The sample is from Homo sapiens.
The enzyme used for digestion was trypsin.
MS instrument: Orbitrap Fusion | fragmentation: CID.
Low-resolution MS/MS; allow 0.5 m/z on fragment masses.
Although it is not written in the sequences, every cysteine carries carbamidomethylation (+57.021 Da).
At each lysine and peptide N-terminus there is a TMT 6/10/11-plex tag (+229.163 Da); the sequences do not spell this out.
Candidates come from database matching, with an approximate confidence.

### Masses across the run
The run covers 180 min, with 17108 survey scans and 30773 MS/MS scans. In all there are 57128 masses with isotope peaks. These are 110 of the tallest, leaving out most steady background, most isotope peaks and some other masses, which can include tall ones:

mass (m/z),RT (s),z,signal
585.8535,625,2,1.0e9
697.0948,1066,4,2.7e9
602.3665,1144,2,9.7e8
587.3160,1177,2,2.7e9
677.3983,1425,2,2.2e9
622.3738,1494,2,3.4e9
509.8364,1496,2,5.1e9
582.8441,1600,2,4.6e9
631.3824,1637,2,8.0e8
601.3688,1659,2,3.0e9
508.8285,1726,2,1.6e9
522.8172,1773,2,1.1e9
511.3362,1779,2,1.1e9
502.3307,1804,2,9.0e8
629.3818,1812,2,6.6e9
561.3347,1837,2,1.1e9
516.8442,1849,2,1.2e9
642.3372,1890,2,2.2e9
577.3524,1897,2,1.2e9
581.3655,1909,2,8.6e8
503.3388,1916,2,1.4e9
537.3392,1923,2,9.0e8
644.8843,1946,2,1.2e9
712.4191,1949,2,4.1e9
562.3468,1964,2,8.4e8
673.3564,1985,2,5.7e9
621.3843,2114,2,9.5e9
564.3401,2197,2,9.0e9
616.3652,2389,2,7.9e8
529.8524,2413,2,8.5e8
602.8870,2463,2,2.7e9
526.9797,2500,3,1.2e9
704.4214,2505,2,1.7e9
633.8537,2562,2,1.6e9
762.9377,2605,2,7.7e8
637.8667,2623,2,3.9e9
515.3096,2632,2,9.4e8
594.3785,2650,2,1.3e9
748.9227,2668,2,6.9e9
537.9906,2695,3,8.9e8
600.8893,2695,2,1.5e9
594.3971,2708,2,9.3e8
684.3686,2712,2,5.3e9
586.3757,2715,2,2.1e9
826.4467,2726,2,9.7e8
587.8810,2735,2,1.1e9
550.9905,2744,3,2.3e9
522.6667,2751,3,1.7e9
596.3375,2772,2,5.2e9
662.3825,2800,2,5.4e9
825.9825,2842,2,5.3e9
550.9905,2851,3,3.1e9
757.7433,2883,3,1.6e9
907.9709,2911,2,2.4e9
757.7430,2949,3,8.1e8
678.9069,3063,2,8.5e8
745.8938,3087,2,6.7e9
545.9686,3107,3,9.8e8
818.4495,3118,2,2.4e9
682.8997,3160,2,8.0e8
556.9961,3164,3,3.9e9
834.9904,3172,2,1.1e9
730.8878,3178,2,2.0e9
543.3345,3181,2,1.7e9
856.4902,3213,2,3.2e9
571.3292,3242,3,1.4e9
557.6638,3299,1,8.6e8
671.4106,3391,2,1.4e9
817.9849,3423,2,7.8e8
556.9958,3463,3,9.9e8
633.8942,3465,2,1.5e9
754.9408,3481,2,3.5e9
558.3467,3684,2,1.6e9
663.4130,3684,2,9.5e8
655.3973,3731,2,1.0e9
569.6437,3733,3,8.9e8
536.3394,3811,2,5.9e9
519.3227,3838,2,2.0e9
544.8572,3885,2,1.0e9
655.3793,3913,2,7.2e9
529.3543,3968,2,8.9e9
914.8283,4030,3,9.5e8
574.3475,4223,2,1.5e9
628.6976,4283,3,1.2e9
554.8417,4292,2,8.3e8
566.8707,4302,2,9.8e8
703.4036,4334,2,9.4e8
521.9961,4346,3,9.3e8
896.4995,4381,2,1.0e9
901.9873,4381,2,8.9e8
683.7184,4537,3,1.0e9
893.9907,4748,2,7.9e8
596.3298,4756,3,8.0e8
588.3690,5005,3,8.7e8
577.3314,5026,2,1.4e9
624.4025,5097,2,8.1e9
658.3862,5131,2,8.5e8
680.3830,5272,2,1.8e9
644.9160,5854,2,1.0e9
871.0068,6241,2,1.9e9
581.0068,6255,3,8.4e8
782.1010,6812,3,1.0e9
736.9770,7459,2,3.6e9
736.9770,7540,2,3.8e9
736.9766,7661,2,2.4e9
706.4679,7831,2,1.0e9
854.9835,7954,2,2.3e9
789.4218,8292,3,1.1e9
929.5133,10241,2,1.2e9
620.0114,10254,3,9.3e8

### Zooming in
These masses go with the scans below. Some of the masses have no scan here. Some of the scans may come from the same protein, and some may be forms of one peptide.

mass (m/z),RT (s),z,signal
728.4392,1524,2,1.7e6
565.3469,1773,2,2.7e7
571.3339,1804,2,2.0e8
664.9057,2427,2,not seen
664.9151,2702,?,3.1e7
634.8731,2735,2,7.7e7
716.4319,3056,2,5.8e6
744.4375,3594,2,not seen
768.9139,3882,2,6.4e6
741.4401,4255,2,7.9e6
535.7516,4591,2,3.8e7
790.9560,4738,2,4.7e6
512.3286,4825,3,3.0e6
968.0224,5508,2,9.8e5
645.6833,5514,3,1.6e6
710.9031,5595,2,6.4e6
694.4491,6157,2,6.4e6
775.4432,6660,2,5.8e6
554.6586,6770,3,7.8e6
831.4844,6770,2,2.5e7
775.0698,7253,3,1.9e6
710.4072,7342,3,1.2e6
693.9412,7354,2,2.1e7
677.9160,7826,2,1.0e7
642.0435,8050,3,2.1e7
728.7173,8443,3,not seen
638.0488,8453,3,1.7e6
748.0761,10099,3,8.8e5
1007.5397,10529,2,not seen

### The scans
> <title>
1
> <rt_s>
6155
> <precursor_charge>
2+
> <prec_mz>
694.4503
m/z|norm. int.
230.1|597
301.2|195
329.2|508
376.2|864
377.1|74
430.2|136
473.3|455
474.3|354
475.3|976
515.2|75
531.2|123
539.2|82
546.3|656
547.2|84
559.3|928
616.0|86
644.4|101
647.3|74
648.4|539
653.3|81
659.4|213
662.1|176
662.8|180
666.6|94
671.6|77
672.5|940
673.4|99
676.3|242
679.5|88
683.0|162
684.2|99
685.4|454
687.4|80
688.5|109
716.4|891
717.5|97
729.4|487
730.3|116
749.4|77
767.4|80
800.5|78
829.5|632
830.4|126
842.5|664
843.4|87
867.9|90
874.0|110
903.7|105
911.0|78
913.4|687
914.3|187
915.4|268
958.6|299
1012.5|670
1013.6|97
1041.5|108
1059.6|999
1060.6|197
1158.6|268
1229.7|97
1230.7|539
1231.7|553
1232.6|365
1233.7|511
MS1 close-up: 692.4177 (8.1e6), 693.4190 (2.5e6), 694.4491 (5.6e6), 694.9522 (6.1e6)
Peptide call: VTELGLAVK
Estimated probability: 0.99
Peak labels:
301.2 a(1)
329.2 b(1)
376.2 y(1)
377.1 y(1) M+1
430.2 b(2)
475.3 y(2)
531.2 a(3)
546.3 y(3)
547.2 y(3) M+1
559.3 b(3)
644.4 a(4)
659.4 y(4)
672.5 b(4)
673.4 b(4) M+1
685.4 prec-H2O++
716.4 y(5)
717.5 y(5) M+1
729.4 b(5)
730.3 b(5) M+1
829.5 y(6)
830.4 y(6) M+1
842.5 b(6)
843.4 b(6) M+1
913.4 b(7)
914.3 b(7) M+1
958.6 y(7)
1012.5 b(8)
1013.6 b(8) M+1
1059.6 y(8)
1060.6 y(8) M+1

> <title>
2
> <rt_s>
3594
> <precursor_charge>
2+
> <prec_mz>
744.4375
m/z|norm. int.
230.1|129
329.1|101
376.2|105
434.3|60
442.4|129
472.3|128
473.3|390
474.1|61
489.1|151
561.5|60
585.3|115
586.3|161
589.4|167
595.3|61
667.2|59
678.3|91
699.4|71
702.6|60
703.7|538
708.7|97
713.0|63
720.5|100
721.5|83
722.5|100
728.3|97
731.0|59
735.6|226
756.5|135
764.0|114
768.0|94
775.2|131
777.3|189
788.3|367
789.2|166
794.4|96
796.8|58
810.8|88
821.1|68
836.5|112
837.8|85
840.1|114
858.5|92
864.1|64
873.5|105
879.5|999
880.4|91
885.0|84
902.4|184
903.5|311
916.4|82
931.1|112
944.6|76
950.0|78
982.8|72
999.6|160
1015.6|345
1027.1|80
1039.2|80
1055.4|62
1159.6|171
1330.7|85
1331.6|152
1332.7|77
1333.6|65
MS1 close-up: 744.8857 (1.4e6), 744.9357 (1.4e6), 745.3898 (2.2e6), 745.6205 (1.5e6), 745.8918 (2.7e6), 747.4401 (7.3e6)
Peptide call: VCPISSAAPK
Estimated probability: 0.99
Peak labels:
329.1 b(1)
376.2 y(1)
472.3 b(2)-NH3
473.3 y(2)
474.1 y(2) M+1
489.1 b(2)
586.3 b(3)
699.4 b(4)
735.6 prec-H2O++
873.5 b(6)
902.4 y(7)
944.6 b(7)
999.6 y(8)
1015.6 b(8)
1159.6 y(9)

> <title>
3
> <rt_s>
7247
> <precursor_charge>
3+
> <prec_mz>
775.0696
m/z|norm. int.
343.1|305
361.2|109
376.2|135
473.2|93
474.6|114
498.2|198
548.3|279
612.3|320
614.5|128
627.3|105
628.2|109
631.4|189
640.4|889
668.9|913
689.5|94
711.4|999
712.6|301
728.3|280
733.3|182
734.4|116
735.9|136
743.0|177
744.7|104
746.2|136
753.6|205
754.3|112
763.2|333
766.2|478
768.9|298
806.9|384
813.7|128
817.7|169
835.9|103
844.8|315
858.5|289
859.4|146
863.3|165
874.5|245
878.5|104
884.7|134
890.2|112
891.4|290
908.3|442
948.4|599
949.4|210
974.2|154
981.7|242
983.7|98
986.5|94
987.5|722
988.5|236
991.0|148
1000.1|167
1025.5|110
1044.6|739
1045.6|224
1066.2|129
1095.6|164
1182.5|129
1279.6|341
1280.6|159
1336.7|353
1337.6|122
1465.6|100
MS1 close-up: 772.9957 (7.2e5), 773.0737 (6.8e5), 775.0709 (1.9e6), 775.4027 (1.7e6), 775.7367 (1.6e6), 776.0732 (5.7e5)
Peptide call: LPTAVFEGPSFGYTEHSVR
Estimated probability: 0.99
Peak labels:
343.1 b(1)
361.2 y(3)
498.2 y(4)
548.3 y(9)++
612.3 b(4)
627.3 y(5)
631.4 y(11)-H2O++
640.4 y(11)++
668.9 y(12)++
711.4 b(5)
712.6 b(5) M+1
728.3 y(6)
733.3 y(13)++
806.9 y(14)++
858.5 b(6)
859.4 b(6) M+1
891.4 y(7)
948.4 y(8)
949.4 y(8) M+1
987.5 b(7)
988.5 b(7) M+1
991.0 y(18)++
1025.5 b(17)++
1044.6 b(8)
1045.6 b(8) M+1
1066.2 b(18)-H2O++
1095.6 y(9)
1182.5 y(10)
1279.6 y(11)
1280.6 y(11) M+1
1336.7 y(12)
1337.6 y(12) M+1
1465.6 y(13)

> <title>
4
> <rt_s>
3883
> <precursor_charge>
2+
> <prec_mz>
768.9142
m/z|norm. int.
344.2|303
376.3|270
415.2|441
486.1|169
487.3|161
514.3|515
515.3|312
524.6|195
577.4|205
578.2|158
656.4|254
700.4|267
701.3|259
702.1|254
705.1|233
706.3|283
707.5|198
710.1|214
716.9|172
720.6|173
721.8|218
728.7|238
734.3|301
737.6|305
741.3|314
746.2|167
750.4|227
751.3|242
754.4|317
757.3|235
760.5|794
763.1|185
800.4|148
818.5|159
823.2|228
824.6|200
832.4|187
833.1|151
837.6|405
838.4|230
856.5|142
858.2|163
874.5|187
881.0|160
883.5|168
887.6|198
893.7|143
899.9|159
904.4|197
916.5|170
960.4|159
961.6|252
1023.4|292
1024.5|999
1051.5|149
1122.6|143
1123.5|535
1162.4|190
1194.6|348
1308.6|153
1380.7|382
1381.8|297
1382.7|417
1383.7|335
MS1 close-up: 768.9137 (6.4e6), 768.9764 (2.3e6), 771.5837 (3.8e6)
Peptide call: NAVWMENSK
Estimated probability: 0.99
Peak labels:
344.2 b(1)
376.3 y(1)
415.2 b(2)
514.3 b(3)
577.4 y(3)
700.4 b(4)
706.3 y(4)
837.6 y(5)
838.4 y(5) M+1
960.4 b(6)
1023.4 y(6)
1122.6 y(7)

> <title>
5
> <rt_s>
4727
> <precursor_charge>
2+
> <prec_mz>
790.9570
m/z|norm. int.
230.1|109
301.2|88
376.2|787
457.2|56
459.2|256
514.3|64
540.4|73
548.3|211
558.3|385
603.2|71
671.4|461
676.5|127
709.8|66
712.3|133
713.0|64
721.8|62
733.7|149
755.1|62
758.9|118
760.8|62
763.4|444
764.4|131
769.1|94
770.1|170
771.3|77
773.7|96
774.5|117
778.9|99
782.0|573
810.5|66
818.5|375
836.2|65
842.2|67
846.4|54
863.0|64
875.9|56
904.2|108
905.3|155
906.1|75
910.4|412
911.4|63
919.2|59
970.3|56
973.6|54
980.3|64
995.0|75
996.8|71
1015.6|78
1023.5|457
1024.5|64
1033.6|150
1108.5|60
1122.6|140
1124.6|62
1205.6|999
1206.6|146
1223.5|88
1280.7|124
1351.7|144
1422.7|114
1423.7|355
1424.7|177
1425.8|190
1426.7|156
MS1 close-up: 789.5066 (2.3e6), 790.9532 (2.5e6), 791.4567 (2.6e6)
Peptide call: AGTVLFSQGDK
Estimated probability: 0.99
Peak labels:
301.2 b(1)
376.2 y(1)
459.2 b(3)
540.4 b(4)-H2O
548.3 y(3)
558.3 b(4)
671.4 b(5)
676.5 y(4)
763.4 y(5)
764.4 y(5) M+1
782.0 prec-H2O++
818.5 b(6)
905.3 b(7)
906.1 b(7) M+1
910.4 y(6)
911.4 y(6) M+1
1015.6 b(8)-H2O
1023.5 y(7)
1024.5 y(7) M+1
1033.6 b(8)
1122.6 y(8)
1205.6 b(10)
1223.5 y(9)
1280.7 y(10)

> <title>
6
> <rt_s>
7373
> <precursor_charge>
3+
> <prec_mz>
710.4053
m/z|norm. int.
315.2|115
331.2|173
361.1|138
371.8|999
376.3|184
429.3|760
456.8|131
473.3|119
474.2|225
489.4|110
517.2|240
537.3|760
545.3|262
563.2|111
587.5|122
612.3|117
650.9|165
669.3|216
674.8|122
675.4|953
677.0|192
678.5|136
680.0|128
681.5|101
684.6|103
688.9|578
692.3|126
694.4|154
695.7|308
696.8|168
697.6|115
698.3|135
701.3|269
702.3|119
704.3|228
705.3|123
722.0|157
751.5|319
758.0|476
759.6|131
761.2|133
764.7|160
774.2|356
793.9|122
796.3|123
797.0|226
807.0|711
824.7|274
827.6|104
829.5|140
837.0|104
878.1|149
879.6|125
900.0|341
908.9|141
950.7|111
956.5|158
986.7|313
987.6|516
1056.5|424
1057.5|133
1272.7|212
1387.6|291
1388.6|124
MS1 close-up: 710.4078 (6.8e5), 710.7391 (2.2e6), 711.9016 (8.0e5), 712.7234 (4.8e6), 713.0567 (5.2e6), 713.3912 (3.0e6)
Peptide call: TWPTIIDTDDLPRK
Estimated probability: 0.99
Peak labels:
315.2 y(3)++
331.2 b(1)
371.8 y(4)++
376.3 y(1)
429.3 y(5)++
489.4 a(2)
517.2 b(2)
537.3 y(7)++
612.3 y(3)-NH3
694.4 b(10)++
807.0 y(12)++
900.0 y(13)++
1056.5 b(7)
1057.5 b(7) M+1
1272.7 b(9)
1387.6 b(10)
1388.6 b(10) M+1

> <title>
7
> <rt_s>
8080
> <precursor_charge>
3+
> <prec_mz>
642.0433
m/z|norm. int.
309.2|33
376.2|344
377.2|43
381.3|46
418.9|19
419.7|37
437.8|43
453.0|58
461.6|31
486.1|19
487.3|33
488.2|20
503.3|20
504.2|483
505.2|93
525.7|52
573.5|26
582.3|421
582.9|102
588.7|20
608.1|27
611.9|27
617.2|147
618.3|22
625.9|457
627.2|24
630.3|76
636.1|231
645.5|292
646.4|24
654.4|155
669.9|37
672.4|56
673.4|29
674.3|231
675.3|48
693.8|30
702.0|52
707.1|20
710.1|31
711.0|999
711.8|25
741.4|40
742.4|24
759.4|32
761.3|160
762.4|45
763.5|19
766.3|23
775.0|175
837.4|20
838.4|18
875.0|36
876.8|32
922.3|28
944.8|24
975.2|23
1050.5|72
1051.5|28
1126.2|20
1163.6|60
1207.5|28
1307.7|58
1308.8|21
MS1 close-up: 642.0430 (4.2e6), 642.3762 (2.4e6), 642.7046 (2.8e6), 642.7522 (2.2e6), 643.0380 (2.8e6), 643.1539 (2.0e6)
Peptide call: LESLSYQLSGLQK
Estimated probability: 0.99
Peak labels:
309.2 y(3)++
376.2 y(1)
377.2 y(1) M+1
381.3 y(5)++
437.8 y(6)++
461.6 b(6)++
487.3 y(2)-NH3
504.2 y(2)
505.2 y(2) M+1
525.7 b(7)++
582.3 b(8)++
625.9 b(9)++
636.1 prec-H2O+++
645.5 b(10)-H2O++
654.4 b(10)++ or b(4)-H2O
672.4 b(4)
673.4 b(4) M+1
674.3 y(4)
675.3 y(4) M+1
711.0 b(11)++
741.4 b(5)-H2O
742.4 b(5)-H2O M+1
759.4 b(5)
761.3 y(5)
762.4 y(5) M+1
775.0 b(12)++
922.3 b(6)
1050.5 b(7)
1051.5 b(7) M+1
1163.6 b(8)
1307.7 b(10)
1308.8 b(10) M+1

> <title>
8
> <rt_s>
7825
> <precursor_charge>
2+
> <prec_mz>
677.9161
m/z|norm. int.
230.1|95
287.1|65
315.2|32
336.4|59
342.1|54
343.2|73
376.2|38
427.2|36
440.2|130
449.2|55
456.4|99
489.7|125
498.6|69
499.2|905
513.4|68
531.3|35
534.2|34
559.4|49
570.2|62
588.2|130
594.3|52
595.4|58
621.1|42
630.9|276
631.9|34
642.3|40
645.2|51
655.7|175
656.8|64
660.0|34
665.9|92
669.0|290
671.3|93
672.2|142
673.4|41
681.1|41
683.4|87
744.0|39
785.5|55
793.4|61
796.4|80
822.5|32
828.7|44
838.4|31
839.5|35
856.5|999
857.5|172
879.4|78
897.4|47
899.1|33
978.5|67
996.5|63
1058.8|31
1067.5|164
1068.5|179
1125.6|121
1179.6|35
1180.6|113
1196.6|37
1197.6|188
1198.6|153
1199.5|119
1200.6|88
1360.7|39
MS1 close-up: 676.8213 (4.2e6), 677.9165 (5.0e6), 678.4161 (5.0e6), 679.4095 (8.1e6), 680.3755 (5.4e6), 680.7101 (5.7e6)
Peptide call: GPDALLTVALR
Estimated probability: 0.99
Peak labels:
287.1 b(1)
342.1 y(3)-NH3
440.2 y(4)-H2O
499.2 b(3)
559.4 y(5)
570.2 b(4)
669.0 prec-H2O++
672.2 y(6)
673.4 y(6) M+1
683.4 b(5)
785.5 y(7)
796.4 b(6)
838.4 y(8)-H2O
839.5 y(8)-NH3
856.5 y(8)
857.5 y(8) M+1
879.4 b(7)-H2O
897.4 b(7)
978.5 b(8)-H2O
996.5 b(8)
1067.5 b(9)
1068.5 y(10)
1180.6 b(10)

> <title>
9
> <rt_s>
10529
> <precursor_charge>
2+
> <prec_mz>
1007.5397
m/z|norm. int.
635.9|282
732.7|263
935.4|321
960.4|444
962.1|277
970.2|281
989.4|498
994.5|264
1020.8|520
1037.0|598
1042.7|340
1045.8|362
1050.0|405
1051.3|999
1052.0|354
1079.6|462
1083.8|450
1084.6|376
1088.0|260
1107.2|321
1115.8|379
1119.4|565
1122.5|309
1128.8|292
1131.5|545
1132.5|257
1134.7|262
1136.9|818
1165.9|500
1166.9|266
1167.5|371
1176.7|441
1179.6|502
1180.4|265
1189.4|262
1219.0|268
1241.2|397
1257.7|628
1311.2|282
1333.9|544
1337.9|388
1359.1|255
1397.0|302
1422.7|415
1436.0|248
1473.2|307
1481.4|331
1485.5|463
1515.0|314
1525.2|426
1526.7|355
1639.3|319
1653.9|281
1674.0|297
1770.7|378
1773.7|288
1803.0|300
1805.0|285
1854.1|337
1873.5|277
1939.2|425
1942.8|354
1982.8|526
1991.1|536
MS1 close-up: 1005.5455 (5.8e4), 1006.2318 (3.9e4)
Peptide call: none found

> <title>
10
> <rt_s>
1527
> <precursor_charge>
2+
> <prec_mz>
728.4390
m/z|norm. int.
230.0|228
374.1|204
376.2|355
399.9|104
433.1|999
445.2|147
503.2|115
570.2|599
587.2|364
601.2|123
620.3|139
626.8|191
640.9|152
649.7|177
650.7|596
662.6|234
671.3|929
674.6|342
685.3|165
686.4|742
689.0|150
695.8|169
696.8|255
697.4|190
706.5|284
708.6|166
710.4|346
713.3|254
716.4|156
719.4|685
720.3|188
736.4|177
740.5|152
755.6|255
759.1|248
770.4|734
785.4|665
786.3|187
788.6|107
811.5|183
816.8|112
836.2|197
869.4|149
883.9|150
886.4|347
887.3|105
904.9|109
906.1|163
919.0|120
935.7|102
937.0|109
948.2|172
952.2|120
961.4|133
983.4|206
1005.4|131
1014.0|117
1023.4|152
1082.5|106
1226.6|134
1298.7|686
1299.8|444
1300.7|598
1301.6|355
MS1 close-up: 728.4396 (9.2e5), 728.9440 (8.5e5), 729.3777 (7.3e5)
Peptide call: GSVNVVTHGK
Estimated probability: 0.99
Peak labels:
374.1 b(2)
376.2 y(1)
433.1 y(2)
445.2 a(3)
570.2 y(3)
587.2 b(4)
671.3 y(4)
686.4 b(5)
719.4 prec-H2O++
770.4 y(5)
785.4 b(6)
786.3 b(6) M+1
869.4 y(6) or b(7)-NH3
886.4 b(7)
887.3 b(7) M+1
983.4 y(7)
1005.4 b(8)-H2O
1023.4 b(8)
1082.5 y(8)

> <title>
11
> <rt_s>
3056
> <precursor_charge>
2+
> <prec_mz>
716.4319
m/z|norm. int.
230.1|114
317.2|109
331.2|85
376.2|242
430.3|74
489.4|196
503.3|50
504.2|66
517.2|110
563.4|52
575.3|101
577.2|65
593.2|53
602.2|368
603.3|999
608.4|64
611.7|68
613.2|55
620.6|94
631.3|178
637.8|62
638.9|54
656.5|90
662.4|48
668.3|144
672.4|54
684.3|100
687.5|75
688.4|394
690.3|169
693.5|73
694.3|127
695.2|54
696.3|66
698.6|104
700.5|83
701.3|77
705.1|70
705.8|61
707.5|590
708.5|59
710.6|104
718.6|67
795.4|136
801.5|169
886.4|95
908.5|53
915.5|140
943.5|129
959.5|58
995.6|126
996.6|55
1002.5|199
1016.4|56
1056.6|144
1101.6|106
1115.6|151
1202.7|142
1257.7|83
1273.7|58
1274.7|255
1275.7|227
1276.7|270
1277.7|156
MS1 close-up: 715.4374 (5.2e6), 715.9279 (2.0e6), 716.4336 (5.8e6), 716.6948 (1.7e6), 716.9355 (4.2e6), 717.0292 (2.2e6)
Peptide call: SLSNSPQLK
Estimated probability: 0.99
Peak labels:
317.2 b(1)
376.2 y(1)
430.3 b(2)
489.4 y(2)
517.2 b(3)
603.3 a(4)
613.2 b(4)-H2O
631.3 b(4)
690.3 a(5)
696.3 y(4)-H2O
707.5 prec-H2O++
718.6 b(5)
801.5 y(5)
915.5 y(6)
943.5 b(7)
1002.5 y(7)
1056.6 b(8)
1115.6 y(8)

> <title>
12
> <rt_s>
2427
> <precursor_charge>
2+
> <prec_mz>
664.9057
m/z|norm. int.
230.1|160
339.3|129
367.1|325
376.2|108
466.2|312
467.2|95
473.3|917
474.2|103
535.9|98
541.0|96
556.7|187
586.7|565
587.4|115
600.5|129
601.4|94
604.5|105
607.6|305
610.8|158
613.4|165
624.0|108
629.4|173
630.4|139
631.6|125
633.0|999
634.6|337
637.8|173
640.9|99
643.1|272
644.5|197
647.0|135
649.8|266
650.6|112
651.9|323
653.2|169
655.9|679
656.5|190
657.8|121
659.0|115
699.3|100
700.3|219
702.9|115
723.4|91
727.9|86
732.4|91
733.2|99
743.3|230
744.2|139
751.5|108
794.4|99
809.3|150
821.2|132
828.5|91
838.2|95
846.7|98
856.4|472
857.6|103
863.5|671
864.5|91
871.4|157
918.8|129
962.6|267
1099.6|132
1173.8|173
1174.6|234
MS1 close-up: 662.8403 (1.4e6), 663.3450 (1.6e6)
Peptide call: HVYNLPK
Estimated probability: 0.99
Peak labels:
339.3 a(1)
367.1 b(1)
376.2 y(1)
466.2 b(2)
467.2 b(2) M+1
473.3 y(2)
474.2 y(2) M+1
629.4 b(3)
655.9 prec-H2O++
700.3 y(4)
743.3 b(4)
744.2 b(4) M+1
856.4 b(5)
857.6 b(5) M+1
863.5 y(5)
864.5 y(5) M+1
962.6 y(6)

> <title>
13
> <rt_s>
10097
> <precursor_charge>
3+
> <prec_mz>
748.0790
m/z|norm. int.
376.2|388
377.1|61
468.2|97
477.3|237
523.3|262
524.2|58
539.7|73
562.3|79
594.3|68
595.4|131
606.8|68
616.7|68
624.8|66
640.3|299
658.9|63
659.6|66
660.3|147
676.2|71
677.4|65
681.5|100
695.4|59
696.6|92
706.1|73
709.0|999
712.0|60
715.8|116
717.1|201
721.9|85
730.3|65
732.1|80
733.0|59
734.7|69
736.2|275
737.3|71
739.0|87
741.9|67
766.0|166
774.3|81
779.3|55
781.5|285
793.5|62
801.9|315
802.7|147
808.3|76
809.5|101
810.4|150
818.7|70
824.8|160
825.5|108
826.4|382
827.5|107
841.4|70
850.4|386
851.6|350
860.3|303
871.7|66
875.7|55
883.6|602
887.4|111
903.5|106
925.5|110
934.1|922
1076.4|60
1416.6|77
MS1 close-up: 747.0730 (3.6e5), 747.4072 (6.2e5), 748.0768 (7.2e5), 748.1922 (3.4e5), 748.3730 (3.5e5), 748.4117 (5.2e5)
Peptide call: GSFSEIPELQVWYTK
Estimated probability: 0.99
Peak labels:
376.2 y(1)
377.1 y(1) M+1
477.3 y(2)
595.4 b(9)++
640.3 y(3)
709.0 b(11)++
737.3 b(5)
801.9 b(12)++
808.3 y(4)-H2O
826.4 y(4)
827.5 y(4) M+1
850.4 b(6)
883.6 b(13)++
925.5 y(5)
934.1 b(14)++
1076.4 b(8)
1416.6 b(11)

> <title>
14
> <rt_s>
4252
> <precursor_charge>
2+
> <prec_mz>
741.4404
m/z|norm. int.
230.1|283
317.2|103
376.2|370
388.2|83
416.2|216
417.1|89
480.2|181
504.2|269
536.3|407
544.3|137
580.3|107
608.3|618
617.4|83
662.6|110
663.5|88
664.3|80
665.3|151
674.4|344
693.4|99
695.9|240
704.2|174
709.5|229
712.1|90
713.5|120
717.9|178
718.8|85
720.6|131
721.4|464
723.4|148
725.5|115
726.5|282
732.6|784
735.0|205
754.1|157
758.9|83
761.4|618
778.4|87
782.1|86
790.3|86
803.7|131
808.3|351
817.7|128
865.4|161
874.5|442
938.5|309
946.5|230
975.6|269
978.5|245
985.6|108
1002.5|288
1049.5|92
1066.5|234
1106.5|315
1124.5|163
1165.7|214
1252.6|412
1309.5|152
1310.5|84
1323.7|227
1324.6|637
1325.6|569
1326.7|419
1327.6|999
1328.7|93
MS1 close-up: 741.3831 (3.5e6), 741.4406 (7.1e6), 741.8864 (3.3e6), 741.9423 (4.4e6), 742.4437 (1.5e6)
Compared with scan 7, the neutral mass is about 442.24 Da lighter. The peaks in common include scan 7's y(1), y(2), y(4) and y(5). Moved by the same mass: that scan's b(5) to 317.2 (b(1) here), b(6) to 480.2 (b(2) here), b(7) to 608.3 (b(3) here), b(8) to 721.4 (b(4) here), b(10) to 865.4 (b(6) here).
Peptide call: SYQLSGLQK
Estimated probability: 0.99
Peak labels:
317.2 b(1)
376.2 y(1)
480.2 b(2)
504.2 y(2)
580.3 a(3)
608.3 b(3)
617.4 y(3)
674.4 y(4)
693.4 a(4)
721.4 b(4)
732.6 prec-H2O++
761.4 y(5)
808.3 b(5)
865.4 b(6)
874.5 y(6)
978.5 b(7)
1002.5 y(7)
1106.5 b(8)
1165.7 y(8)

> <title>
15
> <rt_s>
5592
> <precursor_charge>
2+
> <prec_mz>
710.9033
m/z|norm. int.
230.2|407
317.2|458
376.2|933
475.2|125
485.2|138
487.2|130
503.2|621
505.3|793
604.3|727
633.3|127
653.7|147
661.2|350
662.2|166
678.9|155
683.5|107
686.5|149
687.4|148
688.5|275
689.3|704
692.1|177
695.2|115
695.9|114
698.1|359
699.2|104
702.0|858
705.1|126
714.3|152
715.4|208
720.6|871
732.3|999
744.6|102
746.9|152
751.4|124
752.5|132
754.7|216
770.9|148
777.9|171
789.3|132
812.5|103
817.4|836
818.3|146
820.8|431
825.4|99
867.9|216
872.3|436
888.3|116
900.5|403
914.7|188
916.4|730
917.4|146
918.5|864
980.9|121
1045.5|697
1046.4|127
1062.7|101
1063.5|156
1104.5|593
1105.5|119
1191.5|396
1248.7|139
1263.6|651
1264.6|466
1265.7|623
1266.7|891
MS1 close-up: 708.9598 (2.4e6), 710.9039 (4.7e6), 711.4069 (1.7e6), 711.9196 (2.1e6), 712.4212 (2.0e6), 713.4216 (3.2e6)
Peptide call: SWWQVEK
Estimated probability: 0.99
Peak labels:
317.2 b(1)
376.2 y(1)
475.2 a(2)
485.2 b(2)-H2O
487.2 y(2)-H2O
503.2 b(2)
505.3 y(2)
604.3 y(3)
661.2 a(3)
689.3 b(3)
702.0 prec-H2O++
715.4 y(4)-NH3
732.3 y(4)
817.4 b(4)
818.3 b(4) M+1
916.4 b(5)
917.4 b(5) M+1
918.5 y(5)
1045.5 b(6)
1046.4 b(6) M+1
1104.5 y(6)
1105.5 y(6) M+1

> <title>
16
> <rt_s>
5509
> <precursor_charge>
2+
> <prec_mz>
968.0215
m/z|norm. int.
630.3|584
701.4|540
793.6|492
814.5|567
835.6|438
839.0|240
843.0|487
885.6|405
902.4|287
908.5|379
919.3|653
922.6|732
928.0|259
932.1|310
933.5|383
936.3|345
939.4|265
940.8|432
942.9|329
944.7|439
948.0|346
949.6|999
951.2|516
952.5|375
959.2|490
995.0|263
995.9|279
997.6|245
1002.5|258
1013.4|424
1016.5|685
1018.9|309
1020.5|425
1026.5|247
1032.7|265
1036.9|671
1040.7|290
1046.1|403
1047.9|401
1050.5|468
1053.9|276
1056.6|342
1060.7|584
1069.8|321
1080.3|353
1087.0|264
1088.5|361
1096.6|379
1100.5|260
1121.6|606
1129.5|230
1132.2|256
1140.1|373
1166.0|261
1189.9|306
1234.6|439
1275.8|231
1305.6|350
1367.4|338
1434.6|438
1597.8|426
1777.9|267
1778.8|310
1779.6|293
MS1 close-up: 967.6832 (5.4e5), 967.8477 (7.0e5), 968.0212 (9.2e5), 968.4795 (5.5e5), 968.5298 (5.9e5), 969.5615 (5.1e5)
Peptide call: GLTEALAQSSASLNSTR
Estimated probability: 0.90
Peak labels:
630.3 b(4)
701.4 b(5)
814.5 b(6)
835.6 y(8)
885.6 b(7)
922.6 y(9)
959.2 prec-H2O++
1050.5 y(10)
1100.5 b(9)
1121.6 y(11)
1234.6 y(12)
1305.6 y(13)
1434.6 y(14)

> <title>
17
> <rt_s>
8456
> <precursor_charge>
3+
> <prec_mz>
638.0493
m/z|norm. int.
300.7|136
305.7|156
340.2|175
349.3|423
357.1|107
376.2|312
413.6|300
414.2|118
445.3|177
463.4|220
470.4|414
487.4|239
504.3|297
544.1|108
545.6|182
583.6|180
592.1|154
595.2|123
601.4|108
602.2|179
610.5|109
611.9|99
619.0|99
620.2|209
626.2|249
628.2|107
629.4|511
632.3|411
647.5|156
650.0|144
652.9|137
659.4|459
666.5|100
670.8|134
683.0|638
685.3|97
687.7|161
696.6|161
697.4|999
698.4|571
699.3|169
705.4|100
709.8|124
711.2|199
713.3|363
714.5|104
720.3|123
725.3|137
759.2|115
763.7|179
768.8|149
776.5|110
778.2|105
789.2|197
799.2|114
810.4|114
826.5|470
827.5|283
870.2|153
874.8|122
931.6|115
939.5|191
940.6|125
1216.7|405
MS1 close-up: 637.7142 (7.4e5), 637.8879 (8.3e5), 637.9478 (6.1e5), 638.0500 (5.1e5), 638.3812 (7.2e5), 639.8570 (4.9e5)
Peptide call: ELAAVLLFEPHSK
Estimated probability: 0.99
Peak labels:
300.7 y(3)++
349.3 y(4)++
376.2 y(1)
413.6 b(6)++ or y(5)++
445.3 y(2)-H2O
463.4 y(2)
470.4 b(7)++
487.4 y(6)++
544.1 y(7)++ or b(8)++
632.3 prec-H2O+++
650.0 y(9)++
697.4 y(4)
698.4 y(4) M+1
713.3 b(5)
714.5 b(5) M+1
725.3 b(11)++
826.5 y(5) or b(6)
939.5 b(7)
940.6 b(7) M+1

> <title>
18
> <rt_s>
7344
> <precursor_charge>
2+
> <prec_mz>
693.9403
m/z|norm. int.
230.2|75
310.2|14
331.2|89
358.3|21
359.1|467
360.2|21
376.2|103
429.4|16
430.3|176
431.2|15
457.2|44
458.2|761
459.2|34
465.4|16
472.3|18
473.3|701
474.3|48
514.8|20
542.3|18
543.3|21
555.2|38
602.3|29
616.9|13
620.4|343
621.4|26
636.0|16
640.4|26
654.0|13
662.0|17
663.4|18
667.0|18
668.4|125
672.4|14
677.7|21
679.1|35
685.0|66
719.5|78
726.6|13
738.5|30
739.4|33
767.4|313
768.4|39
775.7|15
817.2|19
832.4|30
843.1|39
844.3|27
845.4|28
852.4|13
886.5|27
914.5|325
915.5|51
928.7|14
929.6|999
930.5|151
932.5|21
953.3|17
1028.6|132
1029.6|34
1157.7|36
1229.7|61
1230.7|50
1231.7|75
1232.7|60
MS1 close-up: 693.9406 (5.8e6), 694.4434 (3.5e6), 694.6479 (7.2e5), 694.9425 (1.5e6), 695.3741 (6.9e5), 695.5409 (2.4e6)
Peptide call: EVPLVFPK
Estimated probability: 0.99
Peak labels:
331.2 a(1)
358.3 y(1)-H2O
359.1 b(1)
376.2 y(1)
430.3 a(2)
458.2 b(2)
459.2 b(2) M+1
473.3 y(2)
474.3 y(2) M+1
555.2 b(3)
602.3 y(3)-H2O
620.4 y(3)
621.4 y(3) M+1
640.4 a(4)
668.4 b(4)
685.0 prec-H2O++
719.5 y(4)
739.4 a(5)
767.4 b(5)
768.4 b(5) M+1
832.4 y(5)
886.5 a(6)
914.5 b(6)
915.5 b(6) M+1
929.6 y(6)
930.5 y(6) M+1
1028.6 y(7)
1029.6 y(7) M+1

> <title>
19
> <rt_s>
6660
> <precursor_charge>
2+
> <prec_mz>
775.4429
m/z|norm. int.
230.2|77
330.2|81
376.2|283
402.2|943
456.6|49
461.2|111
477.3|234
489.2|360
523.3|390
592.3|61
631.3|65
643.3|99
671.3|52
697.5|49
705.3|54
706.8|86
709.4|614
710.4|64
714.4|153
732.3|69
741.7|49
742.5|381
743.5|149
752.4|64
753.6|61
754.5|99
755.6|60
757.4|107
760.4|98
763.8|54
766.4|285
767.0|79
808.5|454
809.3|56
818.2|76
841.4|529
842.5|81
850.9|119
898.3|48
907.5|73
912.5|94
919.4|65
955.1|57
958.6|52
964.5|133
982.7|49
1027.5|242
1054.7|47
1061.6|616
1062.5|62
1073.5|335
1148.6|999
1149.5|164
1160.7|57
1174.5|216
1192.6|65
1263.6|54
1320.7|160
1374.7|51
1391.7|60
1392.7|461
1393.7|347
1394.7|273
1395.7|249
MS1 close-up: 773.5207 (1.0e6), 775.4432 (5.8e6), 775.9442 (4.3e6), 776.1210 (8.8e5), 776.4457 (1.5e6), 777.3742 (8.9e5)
Peptide call: GDSPGVVWFK
Estimated probability: 0.99
Peak labels:
376.2 y(1)
402.2 b(2)
461.2 a(3)
489.2 b(3)
523.3 y(2)
643.3 b(5)
709.4 y(3)
710.4 y(3) M+1
714.4 a(6)
742.5 b(6)
743.5 b(6) M+1
766.4 prec-H2O++
808.5 y(4)
809.3 y(4) M+1
841.4 b(7)
842.5 b(7) M+1
907.5 y(5)
964.5 y(6)
1027.5 b(8)
1061.6 y(7)
1062.5 y(7) M+1
1148.6 y(8)
1149.5 y(8) M+1
1174.5 b(9)
1263.6 y(9)

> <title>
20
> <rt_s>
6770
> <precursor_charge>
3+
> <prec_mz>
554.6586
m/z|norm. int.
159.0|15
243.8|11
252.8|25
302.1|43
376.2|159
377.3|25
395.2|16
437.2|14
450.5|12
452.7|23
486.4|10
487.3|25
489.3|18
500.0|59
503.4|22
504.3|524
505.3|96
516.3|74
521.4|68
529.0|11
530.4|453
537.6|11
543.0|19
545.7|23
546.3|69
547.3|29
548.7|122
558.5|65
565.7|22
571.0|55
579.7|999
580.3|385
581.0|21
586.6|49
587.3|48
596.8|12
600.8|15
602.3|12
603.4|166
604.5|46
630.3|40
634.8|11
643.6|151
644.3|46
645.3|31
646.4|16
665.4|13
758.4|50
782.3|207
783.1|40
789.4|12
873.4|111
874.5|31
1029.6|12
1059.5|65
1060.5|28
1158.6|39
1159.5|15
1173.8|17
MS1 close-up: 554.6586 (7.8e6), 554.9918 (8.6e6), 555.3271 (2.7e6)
Peptide call: VTSIQDWVQK
Estimated probability: 0.99
Peak labels:
159.0 imm W
252.8 y(2)++
302.1 y(3)++
376.2 y(1)
377.3 y(1) M+1
452.7 y(5)++
487.3 y(2)-NH3
504.3 y(2)
505.3 y(2) M+1
521.4 b(7)-H2O++
530.4 b(7)++
548.7 prec-H2O+++
579.7 b(8)++
603.4 y(3)
604.5 y(3) M+1
630.3 b(4)
643.6 b(9)++
758.4 b(5)
873.4 b(6)
874.5 b(6) M+1
1059.5 b(7)
1060.5 b(7) M+1
1158.6 b(8)
1159.5 b(8) M+1

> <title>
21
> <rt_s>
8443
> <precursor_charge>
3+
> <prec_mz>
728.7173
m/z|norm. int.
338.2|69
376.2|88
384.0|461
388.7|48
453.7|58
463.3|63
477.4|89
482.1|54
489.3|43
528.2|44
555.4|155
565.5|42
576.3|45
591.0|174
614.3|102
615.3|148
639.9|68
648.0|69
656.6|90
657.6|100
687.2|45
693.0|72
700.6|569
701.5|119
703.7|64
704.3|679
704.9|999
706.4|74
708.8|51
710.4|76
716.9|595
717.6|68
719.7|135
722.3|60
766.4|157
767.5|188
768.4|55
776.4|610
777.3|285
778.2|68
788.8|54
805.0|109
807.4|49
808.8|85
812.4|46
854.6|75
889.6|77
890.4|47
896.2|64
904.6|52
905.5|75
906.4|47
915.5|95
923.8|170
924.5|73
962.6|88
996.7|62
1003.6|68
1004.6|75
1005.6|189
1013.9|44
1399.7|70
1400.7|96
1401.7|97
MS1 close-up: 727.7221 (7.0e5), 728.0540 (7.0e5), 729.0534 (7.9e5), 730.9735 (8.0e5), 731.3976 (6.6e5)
Peptide call: N[Deamidated]LEGYVGFANLPNQVYR
Estimated probability: 0.65
Alternatives: NLEGYVGFAN[Deamidated]LPNQVYR, 0.05; NLEGYVGFANLPNQVYR selected as M+1, 0.05
Peak labels for the first candidate:
338.2 y(2)
388.7 y(6)++
704.9 b(11)++
776.4 y(6)
777.3 y(6) M+1
807.4 b(5)
889.6 y(7)
890.4 y(7) M+1
923.8 b(15)++
1003.6 y(8)
1005.6 b(16)++

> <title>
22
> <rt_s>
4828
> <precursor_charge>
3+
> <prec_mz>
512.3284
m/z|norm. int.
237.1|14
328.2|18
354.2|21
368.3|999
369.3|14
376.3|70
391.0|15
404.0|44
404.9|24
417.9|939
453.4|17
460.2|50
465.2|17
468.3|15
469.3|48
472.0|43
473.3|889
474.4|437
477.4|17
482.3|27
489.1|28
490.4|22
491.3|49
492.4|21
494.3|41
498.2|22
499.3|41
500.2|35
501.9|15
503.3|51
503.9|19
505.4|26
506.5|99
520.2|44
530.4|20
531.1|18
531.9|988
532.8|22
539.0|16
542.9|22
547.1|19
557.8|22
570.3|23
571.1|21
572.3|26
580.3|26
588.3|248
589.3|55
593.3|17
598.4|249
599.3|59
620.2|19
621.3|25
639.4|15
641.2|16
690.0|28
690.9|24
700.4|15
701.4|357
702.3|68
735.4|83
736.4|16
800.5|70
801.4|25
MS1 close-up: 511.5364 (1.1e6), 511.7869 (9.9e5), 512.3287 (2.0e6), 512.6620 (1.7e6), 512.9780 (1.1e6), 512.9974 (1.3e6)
Peptide call: GVIVHVIDPK
Estimated probability: 0.99
Peak labels:
368.3 b(5)++
376.3 y(1)
417.9 b(6)++
469.3 y(6)++
473.3 y(2)
499.3 b(3)
506.5 prec-H2O+++
531.9 b(8)++
570.3 y(3)-H2O
588.3 y(3)
589.3 y(3) M+1
598.4 b(4)
599.3 b(4) M+1
701.4 y(4)
702.3 y(4) M+1
735.4 b(5)
736.4 b(5) M+1
800.5 y(5)
801.4 y(5) M+1

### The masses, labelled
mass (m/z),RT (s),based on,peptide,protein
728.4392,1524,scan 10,GSVNVVTHGK,RAPGEF3
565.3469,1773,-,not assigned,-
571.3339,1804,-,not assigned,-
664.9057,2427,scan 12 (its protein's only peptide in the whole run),HVYNLPK,TMEM209 (rests on one peptide)
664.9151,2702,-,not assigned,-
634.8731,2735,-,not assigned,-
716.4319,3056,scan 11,SLSNSPQLK,FGD5
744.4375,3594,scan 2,VCPISSAAPK,FGD5
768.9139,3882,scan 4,NAVWMENSK,ACOT9
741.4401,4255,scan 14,SYQLSGLQK,LMNB2
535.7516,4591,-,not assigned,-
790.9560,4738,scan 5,AGTVLFSQGDK,RAPGEF3
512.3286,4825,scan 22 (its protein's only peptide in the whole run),GVIVHVIDPK,CEMIP (rests on one peptide)
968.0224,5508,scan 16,GLTEALAQSSASLNSTR,CROCC
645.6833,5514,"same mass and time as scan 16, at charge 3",GLTEALAQSSASLNSTR,CROCC
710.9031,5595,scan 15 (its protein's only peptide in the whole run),SWWQVEK,VAT1L (rests on one peptide)
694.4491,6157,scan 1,VTELGLAVK,CROCC
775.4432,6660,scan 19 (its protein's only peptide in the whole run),GDSPGVVWFK,CASP1 (rests on one peptide)
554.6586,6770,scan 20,VTSIQDWVQK,HP
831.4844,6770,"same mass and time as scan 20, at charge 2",VTSIQDWVQK,HP
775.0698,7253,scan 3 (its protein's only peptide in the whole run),LPTAVFEGPSFGYTEHSVR,DTNB (rests on one peptide)
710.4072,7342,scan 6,TWPTIIDTDDLPRK,DIP2B
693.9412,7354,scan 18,EVPLVFPK,ACOT9
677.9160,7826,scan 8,GPDALLTVALR,RAPGEF3
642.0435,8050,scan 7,LESLSYQLSGLQK,LMNB2
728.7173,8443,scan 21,N[Deamidated]LEGYVGFANLPNQVYR (uncertain),"SEPTIN7, if the peptide is right"
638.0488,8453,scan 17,ELAAVLLFEPHSK,RAPGEF3
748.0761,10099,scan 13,GSFSEIPELQVWYTK,GALC
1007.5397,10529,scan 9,not assigned,-

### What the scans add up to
- Scans 1 and 16: 2 peptides of Rootletin (CROCC, Q5TZA2). These scans cover residues 399-407 and 1730-1746 of its 2017 residues.
- Scans 2 and 11: 2 peptides of FYVE, RhoGEF and PH domain-containing protein 5 (FGD5, Q6ZNL6). These scans cover residues 699-707 and 850-859 of its 1462 residues.
- Scans 4 and 18: 2 peptides of Acyl-coenzyme A thioesterase 9, mitochondrial (ACOT9, Q9Y305). These scans cover residues 284-292 and 400-407 of its 439 residues.
- Scans 5, 8, 10 and 17: 4 peptides of Rap guanine nucleotide exchange factor 3 (RAPGEF3, O95398). These scans cover residues 212-222, 256-279 and 289-298 of its 923 residues.
- Scans 7 and 14: 2 peptides of Lamin-B2 (LMNB2, Q03252). These scans cover residues 314-326 of its 620 residues.